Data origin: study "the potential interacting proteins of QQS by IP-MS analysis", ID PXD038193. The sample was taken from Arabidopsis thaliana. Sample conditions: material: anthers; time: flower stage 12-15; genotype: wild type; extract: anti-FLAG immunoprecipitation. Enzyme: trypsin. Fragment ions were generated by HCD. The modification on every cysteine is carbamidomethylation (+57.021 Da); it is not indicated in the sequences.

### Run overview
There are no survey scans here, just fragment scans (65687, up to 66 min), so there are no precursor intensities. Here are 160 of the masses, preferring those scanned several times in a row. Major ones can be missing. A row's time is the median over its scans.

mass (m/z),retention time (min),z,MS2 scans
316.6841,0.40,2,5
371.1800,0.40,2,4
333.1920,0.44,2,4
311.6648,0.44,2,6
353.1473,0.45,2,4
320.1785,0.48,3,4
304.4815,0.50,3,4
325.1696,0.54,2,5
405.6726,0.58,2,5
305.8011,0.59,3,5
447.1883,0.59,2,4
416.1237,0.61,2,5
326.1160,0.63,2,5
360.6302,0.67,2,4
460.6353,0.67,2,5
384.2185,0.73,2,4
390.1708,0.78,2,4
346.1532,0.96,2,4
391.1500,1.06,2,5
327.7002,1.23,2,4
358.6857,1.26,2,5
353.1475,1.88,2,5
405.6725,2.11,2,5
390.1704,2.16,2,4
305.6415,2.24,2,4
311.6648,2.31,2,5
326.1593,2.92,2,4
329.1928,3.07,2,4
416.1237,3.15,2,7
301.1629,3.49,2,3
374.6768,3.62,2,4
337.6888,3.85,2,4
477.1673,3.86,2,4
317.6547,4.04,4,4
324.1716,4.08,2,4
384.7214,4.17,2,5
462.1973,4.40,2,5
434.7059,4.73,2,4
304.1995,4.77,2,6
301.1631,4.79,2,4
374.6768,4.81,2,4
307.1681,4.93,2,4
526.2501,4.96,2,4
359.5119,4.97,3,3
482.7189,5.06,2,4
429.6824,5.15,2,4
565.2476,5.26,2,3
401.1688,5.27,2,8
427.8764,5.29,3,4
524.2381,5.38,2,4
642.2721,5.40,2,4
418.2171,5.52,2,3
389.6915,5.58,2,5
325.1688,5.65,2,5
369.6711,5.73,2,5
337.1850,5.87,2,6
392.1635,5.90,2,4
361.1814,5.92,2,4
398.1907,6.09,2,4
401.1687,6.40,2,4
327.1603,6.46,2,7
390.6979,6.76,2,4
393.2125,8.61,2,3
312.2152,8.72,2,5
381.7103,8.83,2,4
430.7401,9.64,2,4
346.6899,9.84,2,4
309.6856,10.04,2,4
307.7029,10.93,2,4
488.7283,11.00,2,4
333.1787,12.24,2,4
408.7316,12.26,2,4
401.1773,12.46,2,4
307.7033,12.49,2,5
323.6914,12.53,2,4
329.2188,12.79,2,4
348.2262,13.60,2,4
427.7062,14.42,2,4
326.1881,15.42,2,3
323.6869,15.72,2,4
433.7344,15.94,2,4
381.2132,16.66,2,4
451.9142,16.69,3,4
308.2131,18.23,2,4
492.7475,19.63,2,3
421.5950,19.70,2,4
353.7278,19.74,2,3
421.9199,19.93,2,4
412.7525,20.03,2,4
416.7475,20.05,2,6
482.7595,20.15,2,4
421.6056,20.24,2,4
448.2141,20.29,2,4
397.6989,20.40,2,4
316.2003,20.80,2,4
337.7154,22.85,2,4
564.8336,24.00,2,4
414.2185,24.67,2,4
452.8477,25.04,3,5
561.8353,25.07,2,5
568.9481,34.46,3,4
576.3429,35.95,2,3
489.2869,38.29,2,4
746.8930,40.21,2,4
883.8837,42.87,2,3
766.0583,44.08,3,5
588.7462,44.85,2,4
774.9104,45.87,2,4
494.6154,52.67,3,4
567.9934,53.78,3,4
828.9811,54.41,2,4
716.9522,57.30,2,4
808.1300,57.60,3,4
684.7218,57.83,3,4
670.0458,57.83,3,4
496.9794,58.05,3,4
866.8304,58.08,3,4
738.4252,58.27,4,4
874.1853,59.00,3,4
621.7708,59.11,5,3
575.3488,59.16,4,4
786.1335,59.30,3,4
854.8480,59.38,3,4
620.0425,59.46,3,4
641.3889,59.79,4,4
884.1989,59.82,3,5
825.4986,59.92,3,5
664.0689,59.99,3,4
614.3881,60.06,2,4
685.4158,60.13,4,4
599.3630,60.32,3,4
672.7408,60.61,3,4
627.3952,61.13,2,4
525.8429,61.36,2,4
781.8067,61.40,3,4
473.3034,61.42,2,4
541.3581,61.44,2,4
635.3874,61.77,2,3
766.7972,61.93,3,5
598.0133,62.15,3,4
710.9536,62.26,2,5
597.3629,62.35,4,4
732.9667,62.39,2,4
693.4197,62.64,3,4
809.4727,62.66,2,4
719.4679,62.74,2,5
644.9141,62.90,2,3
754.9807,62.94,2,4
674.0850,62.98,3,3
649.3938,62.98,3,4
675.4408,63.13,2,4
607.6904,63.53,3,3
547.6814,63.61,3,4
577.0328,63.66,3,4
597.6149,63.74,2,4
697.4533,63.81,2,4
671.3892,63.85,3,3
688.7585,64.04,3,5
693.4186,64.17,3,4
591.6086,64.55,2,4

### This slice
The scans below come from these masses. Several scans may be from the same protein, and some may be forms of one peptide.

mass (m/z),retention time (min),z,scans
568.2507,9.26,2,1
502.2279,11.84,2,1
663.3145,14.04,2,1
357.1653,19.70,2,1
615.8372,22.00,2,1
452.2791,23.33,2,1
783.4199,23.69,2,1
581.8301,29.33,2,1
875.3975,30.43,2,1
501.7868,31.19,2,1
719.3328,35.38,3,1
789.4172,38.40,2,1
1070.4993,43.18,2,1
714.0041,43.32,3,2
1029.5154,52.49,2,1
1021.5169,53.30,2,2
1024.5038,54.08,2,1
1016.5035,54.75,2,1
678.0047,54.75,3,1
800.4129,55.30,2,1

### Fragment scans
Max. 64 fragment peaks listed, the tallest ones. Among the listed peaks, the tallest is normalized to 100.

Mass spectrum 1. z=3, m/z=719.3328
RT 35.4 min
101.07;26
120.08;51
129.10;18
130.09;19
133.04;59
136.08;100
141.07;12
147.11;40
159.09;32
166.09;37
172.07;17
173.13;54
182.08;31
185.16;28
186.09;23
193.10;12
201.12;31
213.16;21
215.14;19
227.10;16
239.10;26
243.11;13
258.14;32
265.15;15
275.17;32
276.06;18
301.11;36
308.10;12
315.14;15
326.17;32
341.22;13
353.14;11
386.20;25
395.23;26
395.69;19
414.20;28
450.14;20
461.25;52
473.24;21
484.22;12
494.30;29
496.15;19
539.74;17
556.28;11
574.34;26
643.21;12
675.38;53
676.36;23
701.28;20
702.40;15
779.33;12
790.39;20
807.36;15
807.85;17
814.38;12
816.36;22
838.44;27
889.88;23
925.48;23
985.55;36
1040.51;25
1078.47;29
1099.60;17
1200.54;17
Suggested sequence: HHISTVDCQPSGPASGM(+15.99)LVF
Conf.: more likely than not, 80%
Also possible: anything else, less likely, 20%
Source protein: Nuclear transport factor 2B (NTF2B, Q9C7F5), if the peptide is right
Peaks accounted for: immonium Q (101.07); immonium F (120.08); immonium C(cam) (133.04); y1 (166.09); y2 (265.15); b7²⁺ (395.69); b9²⁺ (539.74); b7 (790.39); b16-H2O²⁺ (807.36); b16-NH3²⁺ (807.85); b16²⁺ (816.36); b17²⁺ (889.88); b9 (1078.47)

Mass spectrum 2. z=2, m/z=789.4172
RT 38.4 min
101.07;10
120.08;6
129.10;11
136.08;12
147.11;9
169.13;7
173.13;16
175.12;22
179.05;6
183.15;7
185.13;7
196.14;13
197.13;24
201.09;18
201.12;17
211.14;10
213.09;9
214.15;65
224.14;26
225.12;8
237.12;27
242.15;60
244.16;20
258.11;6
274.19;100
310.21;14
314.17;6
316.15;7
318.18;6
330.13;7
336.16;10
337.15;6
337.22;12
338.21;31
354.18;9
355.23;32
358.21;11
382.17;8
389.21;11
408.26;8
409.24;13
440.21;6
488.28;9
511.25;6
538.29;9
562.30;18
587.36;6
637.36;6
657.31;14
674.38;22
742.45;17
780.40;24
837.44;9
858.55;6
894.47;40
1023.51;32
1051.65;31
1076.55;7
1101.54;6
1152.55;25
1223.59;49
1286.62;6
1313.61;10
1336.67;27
Suggested sequence: QLIAEEGYSVVDVR
Conf.: highly likely, 90%
Also possible: nothing close
Source protein: Rhodanese-like domain-containing protein 9, chloroplastic (STR9, O48529)
Peaks accounted for: a1 (101.07); immonium Y (136.08); y1 (175.12); internal-IA (185.13); internal-AE (201.09); a2 (214.15); b2-H2O (224.14); b2-NH3 (225.12); b2 (242.15); y2 (274.19); internal-IAE (314.17); internal-AEE (330.13); b3-H2O (337.22); b3-NH3 (338.21); b3 (355.23); y3 (389.21); b4-H2O (408.26); b4-NH3 (409.24); y4 (488.28); y6 (674.38); p-H2O²⁺ (780.40); y7 (837.44); y8 (894.47); y9 (1023.51); y10 (1152.55); y11 (1223.59); b12-H2O (1286.62); y12 (1336.67)

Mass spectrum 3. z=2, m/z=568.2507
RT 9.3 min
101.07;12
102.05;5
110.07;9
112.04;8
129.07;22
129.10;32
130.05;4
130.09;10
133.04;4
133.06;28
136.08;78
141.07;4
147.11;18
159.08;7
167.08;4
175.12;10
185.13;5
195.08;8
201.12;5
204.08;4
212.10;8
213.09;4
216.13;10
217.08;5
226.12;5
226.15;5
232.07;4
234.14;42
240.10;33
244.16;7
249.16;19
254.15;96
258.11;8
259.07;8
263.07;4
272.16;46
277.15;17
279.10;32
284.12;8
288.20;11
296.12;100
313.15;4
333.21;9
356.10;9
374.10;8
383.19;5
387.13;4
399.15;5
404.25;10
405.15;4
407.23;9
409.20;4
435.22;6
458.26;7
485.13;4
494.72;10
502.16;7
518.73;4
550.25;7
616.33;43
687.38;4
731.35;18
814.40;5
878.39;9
Suggested sequence: (+42.01)-SQM(+15.99)DPDAVSK
Conf.: almost certain, 99%
Also possible: nothing close
Source protein: Nuclear transport factor 2B (NTF2B, Q9C7F5)
Peaks accounted for: immonium Q (101.07); a1 (102.05); y1-H2O (129.10); b1 (130.05); y1-NH3 (130.09); y1 (147.11); y2-H2O (216.13); y2 (234.14); b2-H2O (240.10); b2 (258.11); internal-PDA (284.12); y3 (333.21); internal-PDAV (383.19); b3-H2O (387.13); internal-DPDA (399.15); y4 (404.25); b3 (405.15); y9-H2O²⁺ (494.72); b4-H2O (502.16); y6 (616.33); y7 (731.35); y8-CH4SO (814.40); y8 (878.39)

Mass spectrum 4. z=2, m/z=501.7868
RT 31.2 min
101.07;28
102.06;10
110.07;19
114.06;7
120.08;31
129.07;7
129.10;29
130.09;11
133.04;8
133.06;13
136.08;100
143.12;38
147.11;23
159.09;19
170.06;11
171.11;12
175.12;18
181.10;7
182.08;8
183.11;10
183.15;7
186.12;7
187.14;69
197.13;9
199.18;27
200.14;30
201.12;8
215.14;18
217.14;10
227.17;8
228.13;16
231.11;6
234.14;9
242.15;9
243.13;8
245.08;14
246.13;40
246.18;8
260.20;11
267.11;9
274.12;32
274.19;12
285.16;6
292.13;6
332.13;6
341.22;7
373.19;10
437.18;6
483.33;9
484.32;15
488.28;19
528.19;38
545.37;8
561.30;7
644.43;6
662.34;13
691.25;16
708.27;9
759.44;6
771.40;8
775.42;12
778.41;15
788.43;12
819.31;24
Suggested sequence: TIQVWEVK
Conf.: almost certain, 99%
Also possible: nothing close
Source protein: 1,4-dihydroxy-2-naphthoyl-CoA thioesterase 1 (DHNAT1, Q9SX65)
Peaks accounted for: immonium Q (101.07); immonium E (102.06); y1-H2O (129.10); y1-NH3 (130.09); y1 (147.11); immonium W (159.09); a2 (187.14); b2-H2O (197.13); b2 (215.14); y2 (246.18); y4 (561.30); y6-NH3 (771.40); y6 (788.43)

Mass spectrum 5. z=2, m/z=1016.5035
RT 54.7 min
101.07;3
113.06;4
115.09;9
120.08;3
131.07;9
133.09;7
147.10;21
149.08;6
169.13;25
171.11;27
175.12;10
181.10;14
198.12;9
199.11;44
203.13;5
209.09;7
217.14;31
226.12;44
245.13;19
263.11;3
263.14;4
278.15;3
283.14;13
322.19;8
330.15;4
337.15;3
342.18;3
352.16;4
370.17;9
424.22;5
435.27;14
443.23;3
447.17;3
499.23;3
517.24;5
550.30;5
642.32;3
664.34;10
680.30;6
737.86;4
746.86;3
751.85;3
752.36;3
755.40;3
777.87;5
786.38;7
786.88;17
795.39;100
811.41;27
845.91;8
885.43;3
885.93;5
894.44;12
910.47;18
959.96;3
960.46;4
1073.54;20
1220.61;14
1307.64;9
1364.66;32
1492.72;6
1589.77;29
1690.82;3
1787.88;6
Suggested sequence: LMPTPQGSFYVFNDIFR
Conf.: almost certain, 99%
Also possible: nothing close
Source protein: Nuclear transport factor 2B (NTF2B, Q9C7F5)
Peaks accounted for: immonium Q (101.07); immonium F (120.08); internal-PT-CO (171.11); y1 (175.12); internal-PT-H2O (181.10); internal-PQ-CO (198.12); internal-PT (199.11); a2 (217.14); internal-PQ (226.12); b2 (245.13); internal-YV (263.14); internal-PQG (283.14); y2 (322.19); internal-MPT (330.15); b3 (342.18); internal-PQGS (370.17); internal-PTPQ (424.22); y3 (435.27); b4 (443.23); internal-PQGSF (517.24); y4 (550.30); y5 (664.34); internal-PQGSFY (680.30); y12-H2O²⁺ (737.86); y12²⁺ (746.86); y13-H2O²⁺ (786.38); y13-NH3²⁺ (786.88); y13²⁺ (795.39); y6 (811.41); y14²⁺ (845.91); y15-H2O²⁺ (885.43); y15-NH3²⁺ (885.93); y15²⁺ (894.44); y7 (910.47); y16²⁺ (959.96); y16²⁺ 13C (960.46); y8 (1073.54); y9 (1220.61); y10 (1307.64); y11 (1364.66); y12 (1492.72); y13 (1589.77); y14 (1690.82); y15 (1787.88)

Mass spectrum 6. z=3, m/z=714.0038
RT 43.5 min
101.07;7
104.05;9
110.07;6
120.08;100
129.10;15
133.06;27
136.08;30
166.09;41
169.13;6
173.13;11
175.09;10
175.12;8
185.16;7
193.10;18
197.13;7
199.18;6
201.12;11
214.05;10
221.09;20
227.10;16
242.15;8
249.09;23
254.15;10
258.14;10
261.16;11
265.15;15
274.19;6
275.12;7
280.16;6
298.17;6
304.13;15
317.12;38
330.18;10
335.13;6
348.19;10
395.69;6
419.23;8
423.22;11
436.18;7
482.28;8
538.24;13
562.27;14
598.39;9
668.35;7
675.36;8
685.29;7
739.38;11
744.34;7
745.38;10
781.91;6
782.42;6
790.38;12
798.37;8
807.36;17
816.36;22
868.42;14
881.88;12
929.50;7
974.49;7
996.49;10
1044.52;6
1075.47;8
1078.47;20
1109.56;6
Suggested sequence: HHISTVDCQPSGPASGMLVF
Conf.: highly likely, 90%
Also possible: nothing close
Source protein: Nuclear transport factor 2B (NTF2B, Q9C7F5)
Peaks accounted for: immonium Q (101.07); immonium M (104.05); immonium H (110.07); immonium F (120.08); y1 (166.09); y2 (265.15); b2 (275.12); b7²⁺ (395.69); b6 (675.36); b14²⁺ (744.34); b7 (790.38); b16-H2O²⁺ (807.36); b16²⁺ (816.36); b17²⁺ (881.88); y11-H2O (1044.52); b9 (1078.47)

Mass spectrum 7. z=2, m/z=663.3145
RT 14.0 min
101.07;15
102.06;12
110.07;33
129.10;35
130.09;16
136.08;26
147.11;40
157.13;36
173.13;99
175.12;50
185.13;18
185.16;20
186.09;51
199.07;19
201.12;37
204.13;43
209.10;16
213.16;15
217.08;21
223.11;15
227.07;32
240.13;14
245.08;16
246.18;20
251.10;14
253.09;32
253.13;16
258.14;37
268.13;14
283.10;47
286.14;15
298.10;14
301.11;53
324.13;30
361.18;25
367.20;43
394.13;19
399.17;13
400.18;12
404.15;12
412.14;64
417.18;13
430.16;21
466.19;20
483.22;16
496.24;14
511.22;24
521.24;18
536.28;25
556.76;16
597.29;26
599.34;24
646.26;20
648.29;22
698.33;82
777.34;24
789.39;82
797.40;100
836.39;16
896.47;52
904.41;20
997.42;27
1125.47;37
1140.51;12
Suggested sequence: EDGQVVTTEYGK
Conf.: almost certain, 99%
Also possible: nothing close
Source protein: Jacalin-related lectin 23 (JAL23, O80948)
Peaks accounted for: immonium Q (101.07); a1 (102.06); y1-H2O (129.10); y1-NH3 (130.09); immonium Y (136.08); y1 (147.11); y2 (204.13); a2 (217.08); b2-H2O (227.07); b2 (245.08); internal-DGQ (301.11); y3 (367.20); internal-DGQV (400.18); b4-H2O (412.14); b4 (430.16); y4 (496.24); b5-H2O (511.22); y5 (597.29); y6 (698.33); y7 (797.40); y8 (896.47)

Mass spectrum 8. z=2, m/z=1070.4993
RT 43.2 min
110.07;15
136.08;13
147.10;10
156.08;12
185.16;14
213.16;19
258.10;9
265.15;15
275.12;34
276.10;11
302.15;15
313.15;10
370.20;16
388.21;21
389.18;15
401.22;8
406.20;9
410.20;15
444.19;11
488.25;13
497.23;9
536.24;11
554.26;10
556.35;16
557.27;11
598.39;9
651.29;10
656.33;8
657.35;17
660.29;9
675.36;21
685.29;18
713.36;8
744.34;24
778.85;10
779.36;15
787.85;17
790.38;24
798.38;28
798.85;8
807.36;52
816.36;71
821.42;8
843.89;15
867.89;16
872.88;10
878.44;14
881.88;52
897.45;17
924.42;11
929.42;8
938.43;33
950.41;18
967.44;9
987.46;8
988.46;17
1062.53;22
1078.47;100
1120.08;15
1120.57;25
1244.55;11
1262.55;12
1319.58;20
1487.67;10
The same neutral mass as scan 6, at another charge and at about the same time. Shared peaks include scan 6's b2, b6, b7, b9, b14²⁺, b16²⁺, b17²⁺ and y2.
Suggested sequence: HHISTVDCQPSGPASGMLVF
Conf.: almost certain, 99%
Also possible: nothing close
Source protein: Nuclear transport factor 2B (NTF2B, Q9C7F5)
Peaks accounted for: immonium H (110.07); internal-LV-CO (185.16); internal-LV (213.16); y2 (265.15); b2 (275.12); internal-SGM (276.10); internal-GML (302.15); internal-QPS (313.15); b3-H2O (370.20); b3 (388.21); internal-GMLV (401.22); internal-PASGM (444.19); internal-PSGPAS (497.23); b12-H2O²⁺ (651.29); b6-H2O (657.35); b12²⁺ (660.29); b6 (675.36); b14²⁺ (744.34); b15-H2O²⁺ (778.85); b15-H2O²⁺ 13C (779.36); b15²⁺ (787.85); b7 (790.38); b16-H2O²⁺ (807.36); b16²⁺ (816.36); y8 (821.42); b17-H2O²⁺ (872.88); y9 (878.44); b17²⁺ (881.88); b18-H2O²⁺ (929.42); b18²⁺ (938.43); b8 (950.41); y11 (1062.53); b9 (1078.47); b11-H2O (1244.55); b11 (1262.55); b12 (1319.58); b14 (1487.67)

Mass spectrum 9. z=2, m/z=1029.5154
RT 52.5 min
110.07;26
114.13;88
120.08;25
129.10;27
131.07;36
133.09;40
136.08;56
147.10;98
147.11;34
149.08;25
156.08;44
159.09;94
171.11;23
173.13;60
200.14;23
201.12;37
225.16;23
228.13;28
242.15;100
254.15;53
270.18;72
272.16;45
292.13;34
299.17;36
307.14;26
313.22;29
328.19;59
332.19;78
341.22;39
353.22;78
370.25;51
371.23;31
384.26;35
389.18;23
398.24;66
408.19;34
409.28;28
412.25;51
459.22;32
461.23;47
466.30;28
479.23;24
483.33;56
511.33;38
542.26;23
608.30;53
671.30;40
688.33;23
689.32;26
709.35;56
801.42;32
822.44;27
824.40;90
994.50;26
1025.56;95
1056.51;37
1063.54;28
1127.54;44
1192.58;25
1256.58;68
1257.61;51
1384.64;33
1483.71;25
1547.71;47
Suggested sequence: VGLAGLYQEASM(+15.99)LTFEGQK
Conf.: almost certain, 99%
Also possible: nothing close
Source protein: Nuclear transport factor 2B (NTF2B, Q9C7F5)
Peaks accounted for: immonium F (120.08); a2 (129.10); immonium Y (136.08); y1 (147.11); internal-GLA (242.15); b3 (270.18); internal-GLAG (299.17); a4 (313.22); y3 (332.19); b4 (341.22); a5 (370.25); b5 (398.24); y4 (461.23); a6 (483.33); b6 (511.33); y5 (608.30); y6 (709.35); y7 (822.44); y9 (1056.51); y10-CH4SO (1063.54); y10 (1127.54); y11-CH4SO (1192.58); y11 (1256.58); y12 (1384.64); y13-CH4SO (1483.71); y13 (1547.71)

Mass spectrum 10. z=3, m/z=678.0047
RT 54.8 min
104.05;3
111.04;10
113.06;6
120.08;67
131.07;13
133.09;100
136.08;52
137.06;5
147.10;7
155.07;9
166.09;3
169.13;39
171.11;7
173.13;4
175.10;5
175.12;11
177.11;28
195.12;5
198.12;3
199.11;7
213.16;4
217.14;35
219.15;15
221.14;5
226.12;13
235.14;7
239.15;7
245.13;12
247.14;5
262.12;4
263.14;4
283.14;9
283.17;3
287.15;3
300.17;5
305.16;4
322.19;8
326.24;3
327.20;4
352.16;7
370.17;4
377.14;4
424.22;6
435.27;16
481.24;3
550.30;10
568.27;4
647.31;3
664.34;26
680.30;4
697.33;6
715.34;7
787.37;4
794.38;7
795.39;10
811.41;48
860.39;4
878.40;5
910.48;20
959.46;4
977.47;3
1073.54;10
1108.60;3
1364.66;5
Same neutral mass as scan 5, in a different charge state and at about the same time. Shared peaks include scan 5's y3, y4, y5, y6, y7, y8, y11 and y13²⁺.
Suggested sequence: LMPTPQGSFYVFNDIFR
Conf.: almost certain, 99%
Also possible: nothing close
Source protein: Nuclear transport factor 2B (NTF2B, Q9C7F5)
Peaks accounted for: immonium M (104.05); immonium F (120.08); immonium Y (136.08); y1 (175.12); internal-PQ-CO (198.12); a2 (217.14); internal-VF-CO (219.15); internal-PQ (226.12); internal-YV-CO (235.14); b2 (245.13); internal-VF (247.14); internal-FN (262.12); internal-YV (263.14); internal-PQG (283.14); y2-NH3 (305.16); y2 (322.19); internal-PQGS (370.17); internal-FND (377.14); internal-PTPQ (424.22); y3 (435.27); internal-PTPQG (481.24); y4 (550.30); internal-PTPQGS (568.27); y5-NH3 (647.31); y5 (664.34); internal-PQGSFY (680.30); b8-H2O (794.38); y13²⁺ (795.39); y6 (811.41); y7 (910.48); b9 (959.46); y8 (1073.54); y11 (1364.66)

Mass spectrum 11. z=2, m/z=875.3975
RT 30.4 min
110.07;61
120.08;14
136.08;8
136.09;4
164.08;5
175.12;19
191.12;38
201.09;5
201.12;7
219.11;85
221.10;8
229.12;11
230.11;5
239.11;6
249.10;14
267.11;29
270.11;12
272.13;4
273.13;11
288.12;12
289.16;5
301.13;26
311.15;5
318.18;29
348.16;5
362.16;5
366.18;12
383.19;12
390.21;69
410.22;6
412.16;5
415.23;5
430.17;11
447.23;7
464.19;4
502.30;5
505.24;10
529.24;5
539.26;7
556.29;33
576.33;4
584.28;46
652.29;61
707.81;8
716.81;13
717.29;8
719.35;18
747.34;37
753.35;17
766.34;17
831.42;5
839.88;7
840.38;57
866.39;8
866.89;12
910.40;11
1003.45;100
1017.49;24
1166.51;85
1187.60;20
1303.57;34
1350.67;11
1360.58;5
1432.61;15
Suggested sequence: AFVEHYYSTFDTNR
Conf.: almost certain, 99%
Also possible: nothing close
Source protein: Nuclear transport factor 2B (NTF2B, Q9C7F5)
Peaks accounted for: immonium H (110.07); immonium F (120.08); immonium Y (136.08); y1 (175.12); a2 (191.12); internal-VE-CO (201.12); b2 (219.11); internal-VE (229.12); internal-EH-CO (239.11); internal-EH-H2O (249.10); internal-EH (267.11); y2-NH3 (272.13); internal-HY-CO (273.13); y2 (289.16); internal-HY (301.13); b3 (318.18); internal-VEH (366.18); y3 (390.21); internal-EHY-H2O (412.16); internal-EHY (430.17); b4 (447.23); internal-HYY (464.19); y4 (505.24); internal-VEHY (529.24); a5 (556.29); b5 (584.28); y10²⁺ (652.29); y11-H2O²⁺ (707.81); y11²⁺ (716.81); a6 (719.35); b6 (747.34); y6 (753.35); y12²⁺ (766.34); y13²⁺ (839.88); y7 (840.38); p-H2O²⁺ (866.39); p-NH3²⁺ (866.89); b7 (910.40); y8 (1003.45); y9 (1166.51); y10 (1303.57); b11 (1360.58); y11 (1432.61)

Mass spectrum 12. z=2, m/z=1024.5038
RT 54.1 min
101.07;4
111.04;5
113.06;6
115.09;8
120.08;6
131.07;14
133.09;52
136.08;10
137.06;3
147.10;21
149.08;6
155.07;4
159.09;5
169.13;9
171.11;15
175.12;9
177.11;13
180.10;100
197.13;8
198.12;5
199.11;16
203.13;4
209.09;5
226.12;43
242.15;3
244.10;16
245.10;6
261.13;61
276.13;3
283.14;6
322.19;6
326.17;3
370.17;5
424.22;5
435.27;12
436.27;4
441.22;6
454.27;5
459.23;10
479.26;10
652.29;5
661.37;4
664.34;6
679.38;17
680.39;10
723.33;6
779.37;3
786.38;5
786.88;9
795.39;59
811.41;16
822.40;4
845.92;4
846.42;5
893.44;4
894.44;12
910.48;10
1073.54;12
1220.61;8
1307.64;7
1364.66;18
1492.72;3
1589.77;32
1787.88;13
Compared with scan 5, the neutral mass is about 16.00 Da heavier. The peaks in common include that scan's y10, y11, y12, y13, y13²⁺, y14²⁺, y15 and y15²⁺. Moved by the same mass: that scan's b2 to 261.13, b4 to 459.23.
Suggested sequence: LM(+15.99)PTPQGSFYVFNDIFR
Conf.: almost certain, 99%
Also possible: nothing close
Source protein: Nuclear transport factor 2B (NTF2B, Q9C7F5)
Peaks accounted for: immonium Q (101.07); immonium F (120.08); immonium Y (136.08); internal-PT-CO (171.11); y1 (175.12); b2-CH4SO (197.13); internal-PQ-CO (198.12); internal-PT (199.11); internal-PQ (226.12); internal-M(+15.99)P (245.10); b2 (261.13); internal-PQG (283.14); y2 (322.19); internal-PQGS (370.17); internal-PTPQ (424.22); y3 (435.27); b4-H2O (441.22); b4 (459.23); y5 (664.34); y13-H2O²⁺ (786.38); y13-NH3²⁺ (786.88); y13²⁺ (795.39); y6 (811.41); y14²⁺ (845.92); y14²⁺ 13C (846.42); y15²⁺ (894.44); y7 (910.48); y8 (1073.54); y9 (1220.61); y10 (1307.64); y11 (1364.66); y12 (1492.72); y13 (1589.77); y15 (1787.88)

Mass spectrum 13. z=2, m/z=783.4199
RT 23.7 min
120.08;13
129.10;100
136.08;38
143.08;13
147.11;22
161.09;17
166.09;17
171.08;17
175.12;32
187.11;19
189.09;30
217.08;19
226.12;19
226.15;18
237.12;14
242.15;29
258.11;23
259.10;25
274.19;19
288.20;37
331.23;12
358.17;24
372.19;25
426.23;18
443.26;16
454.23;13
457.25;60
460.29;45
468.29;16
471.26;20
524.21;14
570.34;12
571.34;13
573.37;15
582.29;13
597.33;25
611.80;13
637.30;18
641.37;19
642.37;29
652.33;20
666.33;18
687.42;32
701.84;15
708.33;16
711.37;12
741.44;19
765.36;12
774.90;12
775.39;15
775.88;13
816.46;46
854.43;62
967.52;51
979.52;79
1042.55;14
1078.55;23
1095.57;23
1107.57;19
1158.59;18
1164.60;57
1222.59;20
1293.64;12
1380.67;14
Suggested sequence: VSGNLQLAGEEHALK
Conf.: almost certain, 99%
Also possible: nothing close
Source protein: Nuclear transport factor 2B (NTF2B, Q9C7F5)
Peaks accounted for: y1-H2O (129.10); y1 (147.11); b2 (187.11); b3-H2O (226.12); internal-LAG (242.15); internal-AGE (258.11); internal-SGN (259.10); y3 (331.23); b4 (358.17); internal-SGNL (372.19); a5 (443.26); b5-NH3 (454.23); y4 (468.29); b5 (471.26); b6-NH3 (582.29); y5 (597.33); b14-NH3²⁺ (701.84); p-NH3²⁺ (774.90); y8 (854.43); y9 (967.52); y10-NH3 (1078.55); y10 (1095.57)

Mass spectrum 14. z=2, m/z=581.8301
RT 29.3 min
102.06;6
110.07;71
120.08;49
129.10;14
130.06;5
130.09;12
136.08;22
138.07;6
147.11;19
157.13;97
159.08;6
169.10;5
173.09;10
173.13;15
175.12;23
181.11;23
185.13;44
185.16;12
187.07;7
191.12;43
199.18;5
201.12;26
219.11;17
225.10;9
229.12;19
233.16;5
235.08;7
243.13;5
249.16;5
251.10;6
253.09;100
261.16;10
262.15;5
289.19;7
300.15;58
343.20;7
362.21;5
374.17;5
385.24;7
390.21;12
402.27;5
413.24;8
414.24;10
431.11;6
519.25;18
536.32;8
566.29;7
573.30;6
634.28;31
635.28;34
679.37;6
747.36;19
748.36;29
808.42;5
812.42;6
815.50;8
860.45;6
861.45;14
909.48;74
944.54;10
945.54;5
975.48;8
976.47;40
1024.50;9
Suggested sequence: AFETAQIIAAK
Conf.: almost certain, 99%
Also possible: nothing close
Source protein: Phosphoglycerate mutase-like protein 4 (At3g50520, Q9SCS3)
Peaks accounted for: immonium E (102.06); immonium F (120.08); y1-H2O (129.10); y1-NH3 (130.09); y1 (147.11); a2 (191.12); y2-NH3 (201.12); b2 (219.11); y3 (289.19); y4-NH3 (385.24); y4 (402.27); y8 (815.50); y9 (944.54)
Looks chimeric with: AIDLIDEAGSR (2+), giving y1 (175.12); b2 (185.13); y2 (262.15); b3 (300.15); y4 (390.21); b4 (413.24); y5 (519.25); y6 (634.28); y7 (747.36); y8 (860.45)

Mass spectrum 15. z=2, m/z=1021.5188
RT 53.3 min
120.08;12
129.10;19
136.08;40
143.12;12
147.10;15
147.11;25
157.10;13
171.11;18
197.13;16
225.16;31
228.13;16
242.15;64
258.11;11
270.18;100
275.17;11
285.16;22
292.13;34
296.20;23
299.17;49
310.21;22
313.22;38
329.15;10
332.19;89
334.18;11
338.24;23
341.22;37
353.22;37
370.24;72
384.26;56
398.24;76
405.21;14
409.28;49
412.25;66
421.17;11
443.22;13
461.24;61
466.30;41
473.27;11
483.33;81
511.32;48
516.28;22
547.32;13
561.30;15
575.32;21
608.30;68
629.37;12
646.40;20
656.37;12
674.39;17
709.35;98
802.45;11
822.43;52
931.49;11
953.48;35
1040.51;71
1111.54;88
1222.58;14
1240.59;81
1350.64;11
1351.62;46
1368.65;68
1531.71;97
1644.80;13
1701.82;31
Against scan 9, this peptide measures about 15.99 Da lighter. The peaks in common include that scan's b5, b6, y1, y3, y4, y5, y6 and y7. Shifted by that mass: scan 9's y9 to 1040.51, y10 to 1111.54, y11 to 1240.59, y12 to 1368.65, y13 to 1531.71.
Suggested sequence: VGLAGLYQEASMLTFEGQK
Conf.: almost certain, 99%
Also possible: nothing close
Source protein: Nuclear transport factor 2B (NTF2B, Q9C7F5)
Peaks accounted for: immonium F (120.08); a2 (129.10); immonium Y (136.08); internal-GL-CO (143.12); y1 (147.11); b2 (157.10); internal-GL (171.11); internal-GLA (242.15); internal-QE (258.11); b3 (270.18); y2 (275.17); internal-YQ (292.13); internal-GLAG (299.17); a4 (313.22); internal-QEA (329.15); y3 (332.19); internal-GLY (334.18); b4 (341.22); a5 (370.24); b5 (398.24); internal-YQE (421.17); y4-H2O (443.22); y4 (461.24); a6 (483.33); b6 (511.32); y5 (608.30); b7-H2O (656.37); b7 (674.39); y6 (709.35); b8 (802.45); y7 (822.43); b9 (931.49); y8 (953.48); y9 (1040.51); y10 (1111.54); y11-H2O (1222.58); y11 (1240.59); y12-H2O (1350.64); y12-NH3 (1351.62); y12 (1368.65); y13 (1531.71); y14 (1644.80); y15 (1701.82)

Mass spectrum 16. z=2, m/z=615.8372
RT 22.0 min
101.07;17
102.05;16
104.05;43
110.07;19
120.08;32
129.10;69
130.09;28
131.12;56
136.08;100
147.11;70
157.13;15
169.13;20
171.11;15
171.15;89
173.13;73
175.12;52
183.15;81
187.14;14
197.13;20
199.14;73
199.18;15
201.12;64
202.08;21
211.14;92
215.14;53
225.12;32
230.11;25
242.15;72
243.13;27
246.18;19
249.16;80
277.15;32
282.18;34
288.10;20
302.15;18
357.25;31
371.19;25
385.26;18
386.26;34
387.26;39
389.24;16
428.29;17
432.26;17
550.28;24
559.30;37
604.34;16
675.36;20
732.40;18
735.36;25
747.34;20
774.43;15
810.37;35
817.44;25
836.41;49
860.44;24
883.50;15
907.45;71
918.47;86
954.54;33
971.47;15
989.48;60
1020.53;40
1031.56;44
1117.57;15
Suggested sequence: LPLATSTDVASR
Conf.: almost certain, 99%
Also possible: nothing close
Source protein: Sorting nexin 2B (SNX2B, B9DFS6)
Peaks accounted for: y1 (175.12); a2 (183.15); b2 (211.14); internal-PLA (282.18); y4 (432.26); y11²⁺ (559.30); y7 (735.36); y8 (836.41); y9 (907.45); y10 (1020.53); y11 (1117.57)

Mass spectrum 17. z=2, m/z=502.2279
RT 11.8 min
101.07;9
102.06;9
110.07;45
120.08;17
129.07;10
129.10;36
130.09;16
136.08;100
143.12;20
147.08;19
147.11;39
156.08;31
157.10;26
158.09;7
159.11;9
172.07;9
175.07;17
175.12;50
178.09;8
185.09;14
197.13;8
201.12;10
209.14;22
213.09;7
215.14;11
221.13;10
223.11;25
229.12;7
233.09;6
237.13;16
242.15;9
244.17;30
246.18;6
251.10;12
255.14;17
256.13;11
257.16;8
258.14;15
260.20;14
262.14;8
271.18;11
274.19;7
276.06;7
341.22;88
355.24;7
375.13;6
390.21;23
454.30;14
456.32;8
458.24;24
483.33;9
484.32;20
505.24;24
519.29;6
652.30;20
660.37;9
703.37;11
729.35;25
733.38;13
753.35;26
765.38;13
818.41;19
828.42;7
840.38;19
Compared with scan 11, the neutral mass is about 746.34 Da lighter. Shared peaks include scan 11's y1, y3, y4, y6 and y7.
Suggested sequence: YSTFDTNR
Conf.: almost certain, 99%
Also possible: nothing close
Source protein: Nuclear transport factor 2B (NTF2B, Q9C7F5)
Peaks accounted for: immonium F (120.08); immonium Y (136.08); y1-NH3 (158.09); y1 (175.12); a2 (223.11); b2-H2O (233.09); b2 (251.10); y3 (390.21); y4 (505.24); y5 (652.30); y6 (753.35); y7 (840.38)

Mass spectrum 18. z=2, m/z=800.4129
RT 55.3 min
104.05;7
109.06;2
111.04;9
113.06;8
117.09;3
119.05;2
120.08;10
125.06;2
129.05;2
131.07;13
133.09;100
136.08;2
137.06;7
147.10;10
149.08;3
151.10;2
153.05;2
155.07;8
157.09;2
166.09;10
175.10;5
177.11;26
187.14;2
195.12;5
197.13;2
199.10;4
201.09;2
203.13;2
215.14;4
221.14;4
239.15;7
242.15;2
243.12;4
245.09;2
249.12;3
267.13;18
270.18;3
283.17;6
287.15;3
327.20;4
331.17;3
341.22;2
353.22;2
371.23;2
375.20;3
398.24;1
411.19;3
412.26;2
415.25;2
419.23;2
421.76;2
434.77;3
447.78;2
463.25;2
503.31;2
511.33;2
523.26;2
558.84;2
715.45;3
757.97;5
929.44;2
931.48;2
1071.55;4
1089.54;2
Relative to scan 15, the neutral mass is about 442.21 Da lighter. Shared peaks include scan 15's b3, b4, b5, b6 and b9. Moved by the same mass: that scan's y5 to 166.09 (y1 here), y6 to 267.13 (y2 here).
Suggested sequence: VGLAGLYQEASMLTF
Conf.: almost certain, 99%
Also possible: nothing close
Source protein: Nuclear transport factor 2B (NTF2B, Q9C7F5)
Peaks accounted for: immonium M (104.05); immonium F (120.08); immonium Y (136.08); y1 (166.09); y2-H2O (249.12); y2 (267.13); b3 (270.18); b4 (341.22); b5 (398.24); b6 (511.33); b9 (931.48); b11-H2O (1071.55); b11 (1089.54)

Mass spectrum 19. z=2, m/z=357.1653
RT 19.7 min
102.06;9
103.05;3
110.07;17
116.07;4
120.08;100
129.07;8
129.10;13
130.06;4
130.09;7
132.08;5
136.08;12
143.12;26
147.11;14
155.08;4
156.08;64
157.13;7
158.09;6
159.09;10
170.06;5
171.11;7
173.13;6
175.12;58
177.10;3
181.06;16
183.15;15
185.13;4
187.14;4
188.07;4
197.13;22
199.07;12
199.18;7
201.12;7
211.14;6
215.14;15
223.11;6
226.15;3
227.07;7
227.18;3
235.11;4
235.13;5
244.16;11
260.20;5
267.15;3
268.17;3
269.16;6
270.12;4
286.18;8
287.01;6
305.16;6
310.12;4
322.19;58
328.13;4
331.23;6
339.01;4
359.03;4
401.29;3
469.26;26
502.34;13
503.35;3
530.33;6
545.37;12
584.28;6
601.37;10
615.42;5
Suggested sequence: no reliable match

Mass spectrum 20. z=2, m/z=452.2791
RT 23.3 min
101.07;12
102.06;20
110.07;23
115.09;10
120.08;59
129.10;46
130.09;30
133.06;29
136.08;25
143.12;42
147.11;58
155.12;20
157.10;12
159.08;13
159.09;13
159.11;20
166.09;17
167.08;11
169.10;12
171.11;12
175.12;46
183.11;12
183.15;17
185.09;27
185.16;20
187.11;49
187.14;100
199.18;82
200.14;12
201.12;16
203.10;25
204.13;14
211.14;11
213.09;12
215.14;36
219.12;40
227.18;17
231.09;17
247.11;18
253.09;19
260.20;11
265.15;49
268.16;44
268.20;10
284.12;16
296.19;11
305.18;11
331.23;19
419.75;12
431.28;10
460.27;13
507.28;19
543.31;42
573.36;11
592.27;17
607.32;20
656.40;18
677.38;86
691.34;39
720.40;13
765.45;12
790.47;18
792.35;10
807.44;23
Suggested sequence: LLGITTGTK
Conf.: almost certain, 99%
Also possible: nothing close
Source protein: Jacalin-related lectin 23 (JAL23, O80948) (or a close relative)
Peaks accounted for: y1-H2O (129.10); y1-NH3 (130.09); y1 (147.11); a2 (199.18); b2 (227.18); y3 (305.18); y5 (507.28); b7 (656.40); y7 (677.38); y8 (790.47)

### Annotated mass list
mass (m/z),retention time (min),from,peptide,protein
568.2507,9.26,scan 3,(+42.01)-SQM(+15.99)DPDAVSK,NTF2B
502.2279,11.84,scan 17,YSTFDTNR,NTF2B
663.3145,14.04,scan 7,EDGQVVTTEYGK,JAL23
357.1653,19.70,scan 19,unassigned,-
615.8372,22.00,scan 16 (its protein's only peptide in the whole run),LPLATSTDVASR,SNX2B (rests on one peptide)
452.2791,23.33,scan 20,LLGITTGTK,JAL23 (or a close relative)
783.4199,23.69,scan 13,VSGNLQLAGEEHALK,NTF2B
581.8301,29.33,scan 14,AFETAQIIAAK,At3g50520
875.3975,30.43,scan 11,AFVEHYYSTFDTNR,NTF2B
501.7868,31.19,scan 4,TIQVWEVK,DHNAT1
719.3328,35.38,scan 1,HHISTVDCQPSGPASGM(+15.99)LVF (uncertain),"NTF2B, if the peptide is right"
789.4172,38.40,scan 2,QLIAEEGYSVVDVR,STR9
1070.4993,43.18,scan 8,HHISTVDCQPSGPASGMLVF,NTF2B
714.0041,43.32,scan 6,HHISTVDCQPSGPASGMLVF,NTF2B
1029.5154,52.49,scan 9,VGLAGLYQEASM(+15.99)LTFEGQK,NTF2B
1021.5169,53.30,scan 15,VGLAGLYQEASMLTFEGQK,NTF2B
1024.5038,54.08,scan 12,LM(+15.99)PTPQGSFYVFNDIFR,NTF2B
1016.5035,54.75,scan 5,LMPTPQGSFYVFNDIFR,NTF2B
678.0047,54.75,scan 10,LMPTPQGSFYVFNDIFR,NTF2B
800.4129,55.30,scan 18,VGLAGLYQEASMLTF,NTF2B

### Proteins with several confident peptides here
- Scans 3, 5, 6, 8, 9, 10, 11, 12, 13, 15, 17 and 18: 8 peptides of Nuclear transport factor 2B (NTF2B, Q9C7F5). These scans cover residues 2-44, 65-99 and 106-122 of its 126 residues. Scan 1 may belong here too.
- Scans 7 and 20: 2 peptides of Jacalin-related lectin 23 (JAL23, O80948). These scans cover residues 49-60 and 115-123 of its 459 residues. 1 of the peptides could also come from a close relative.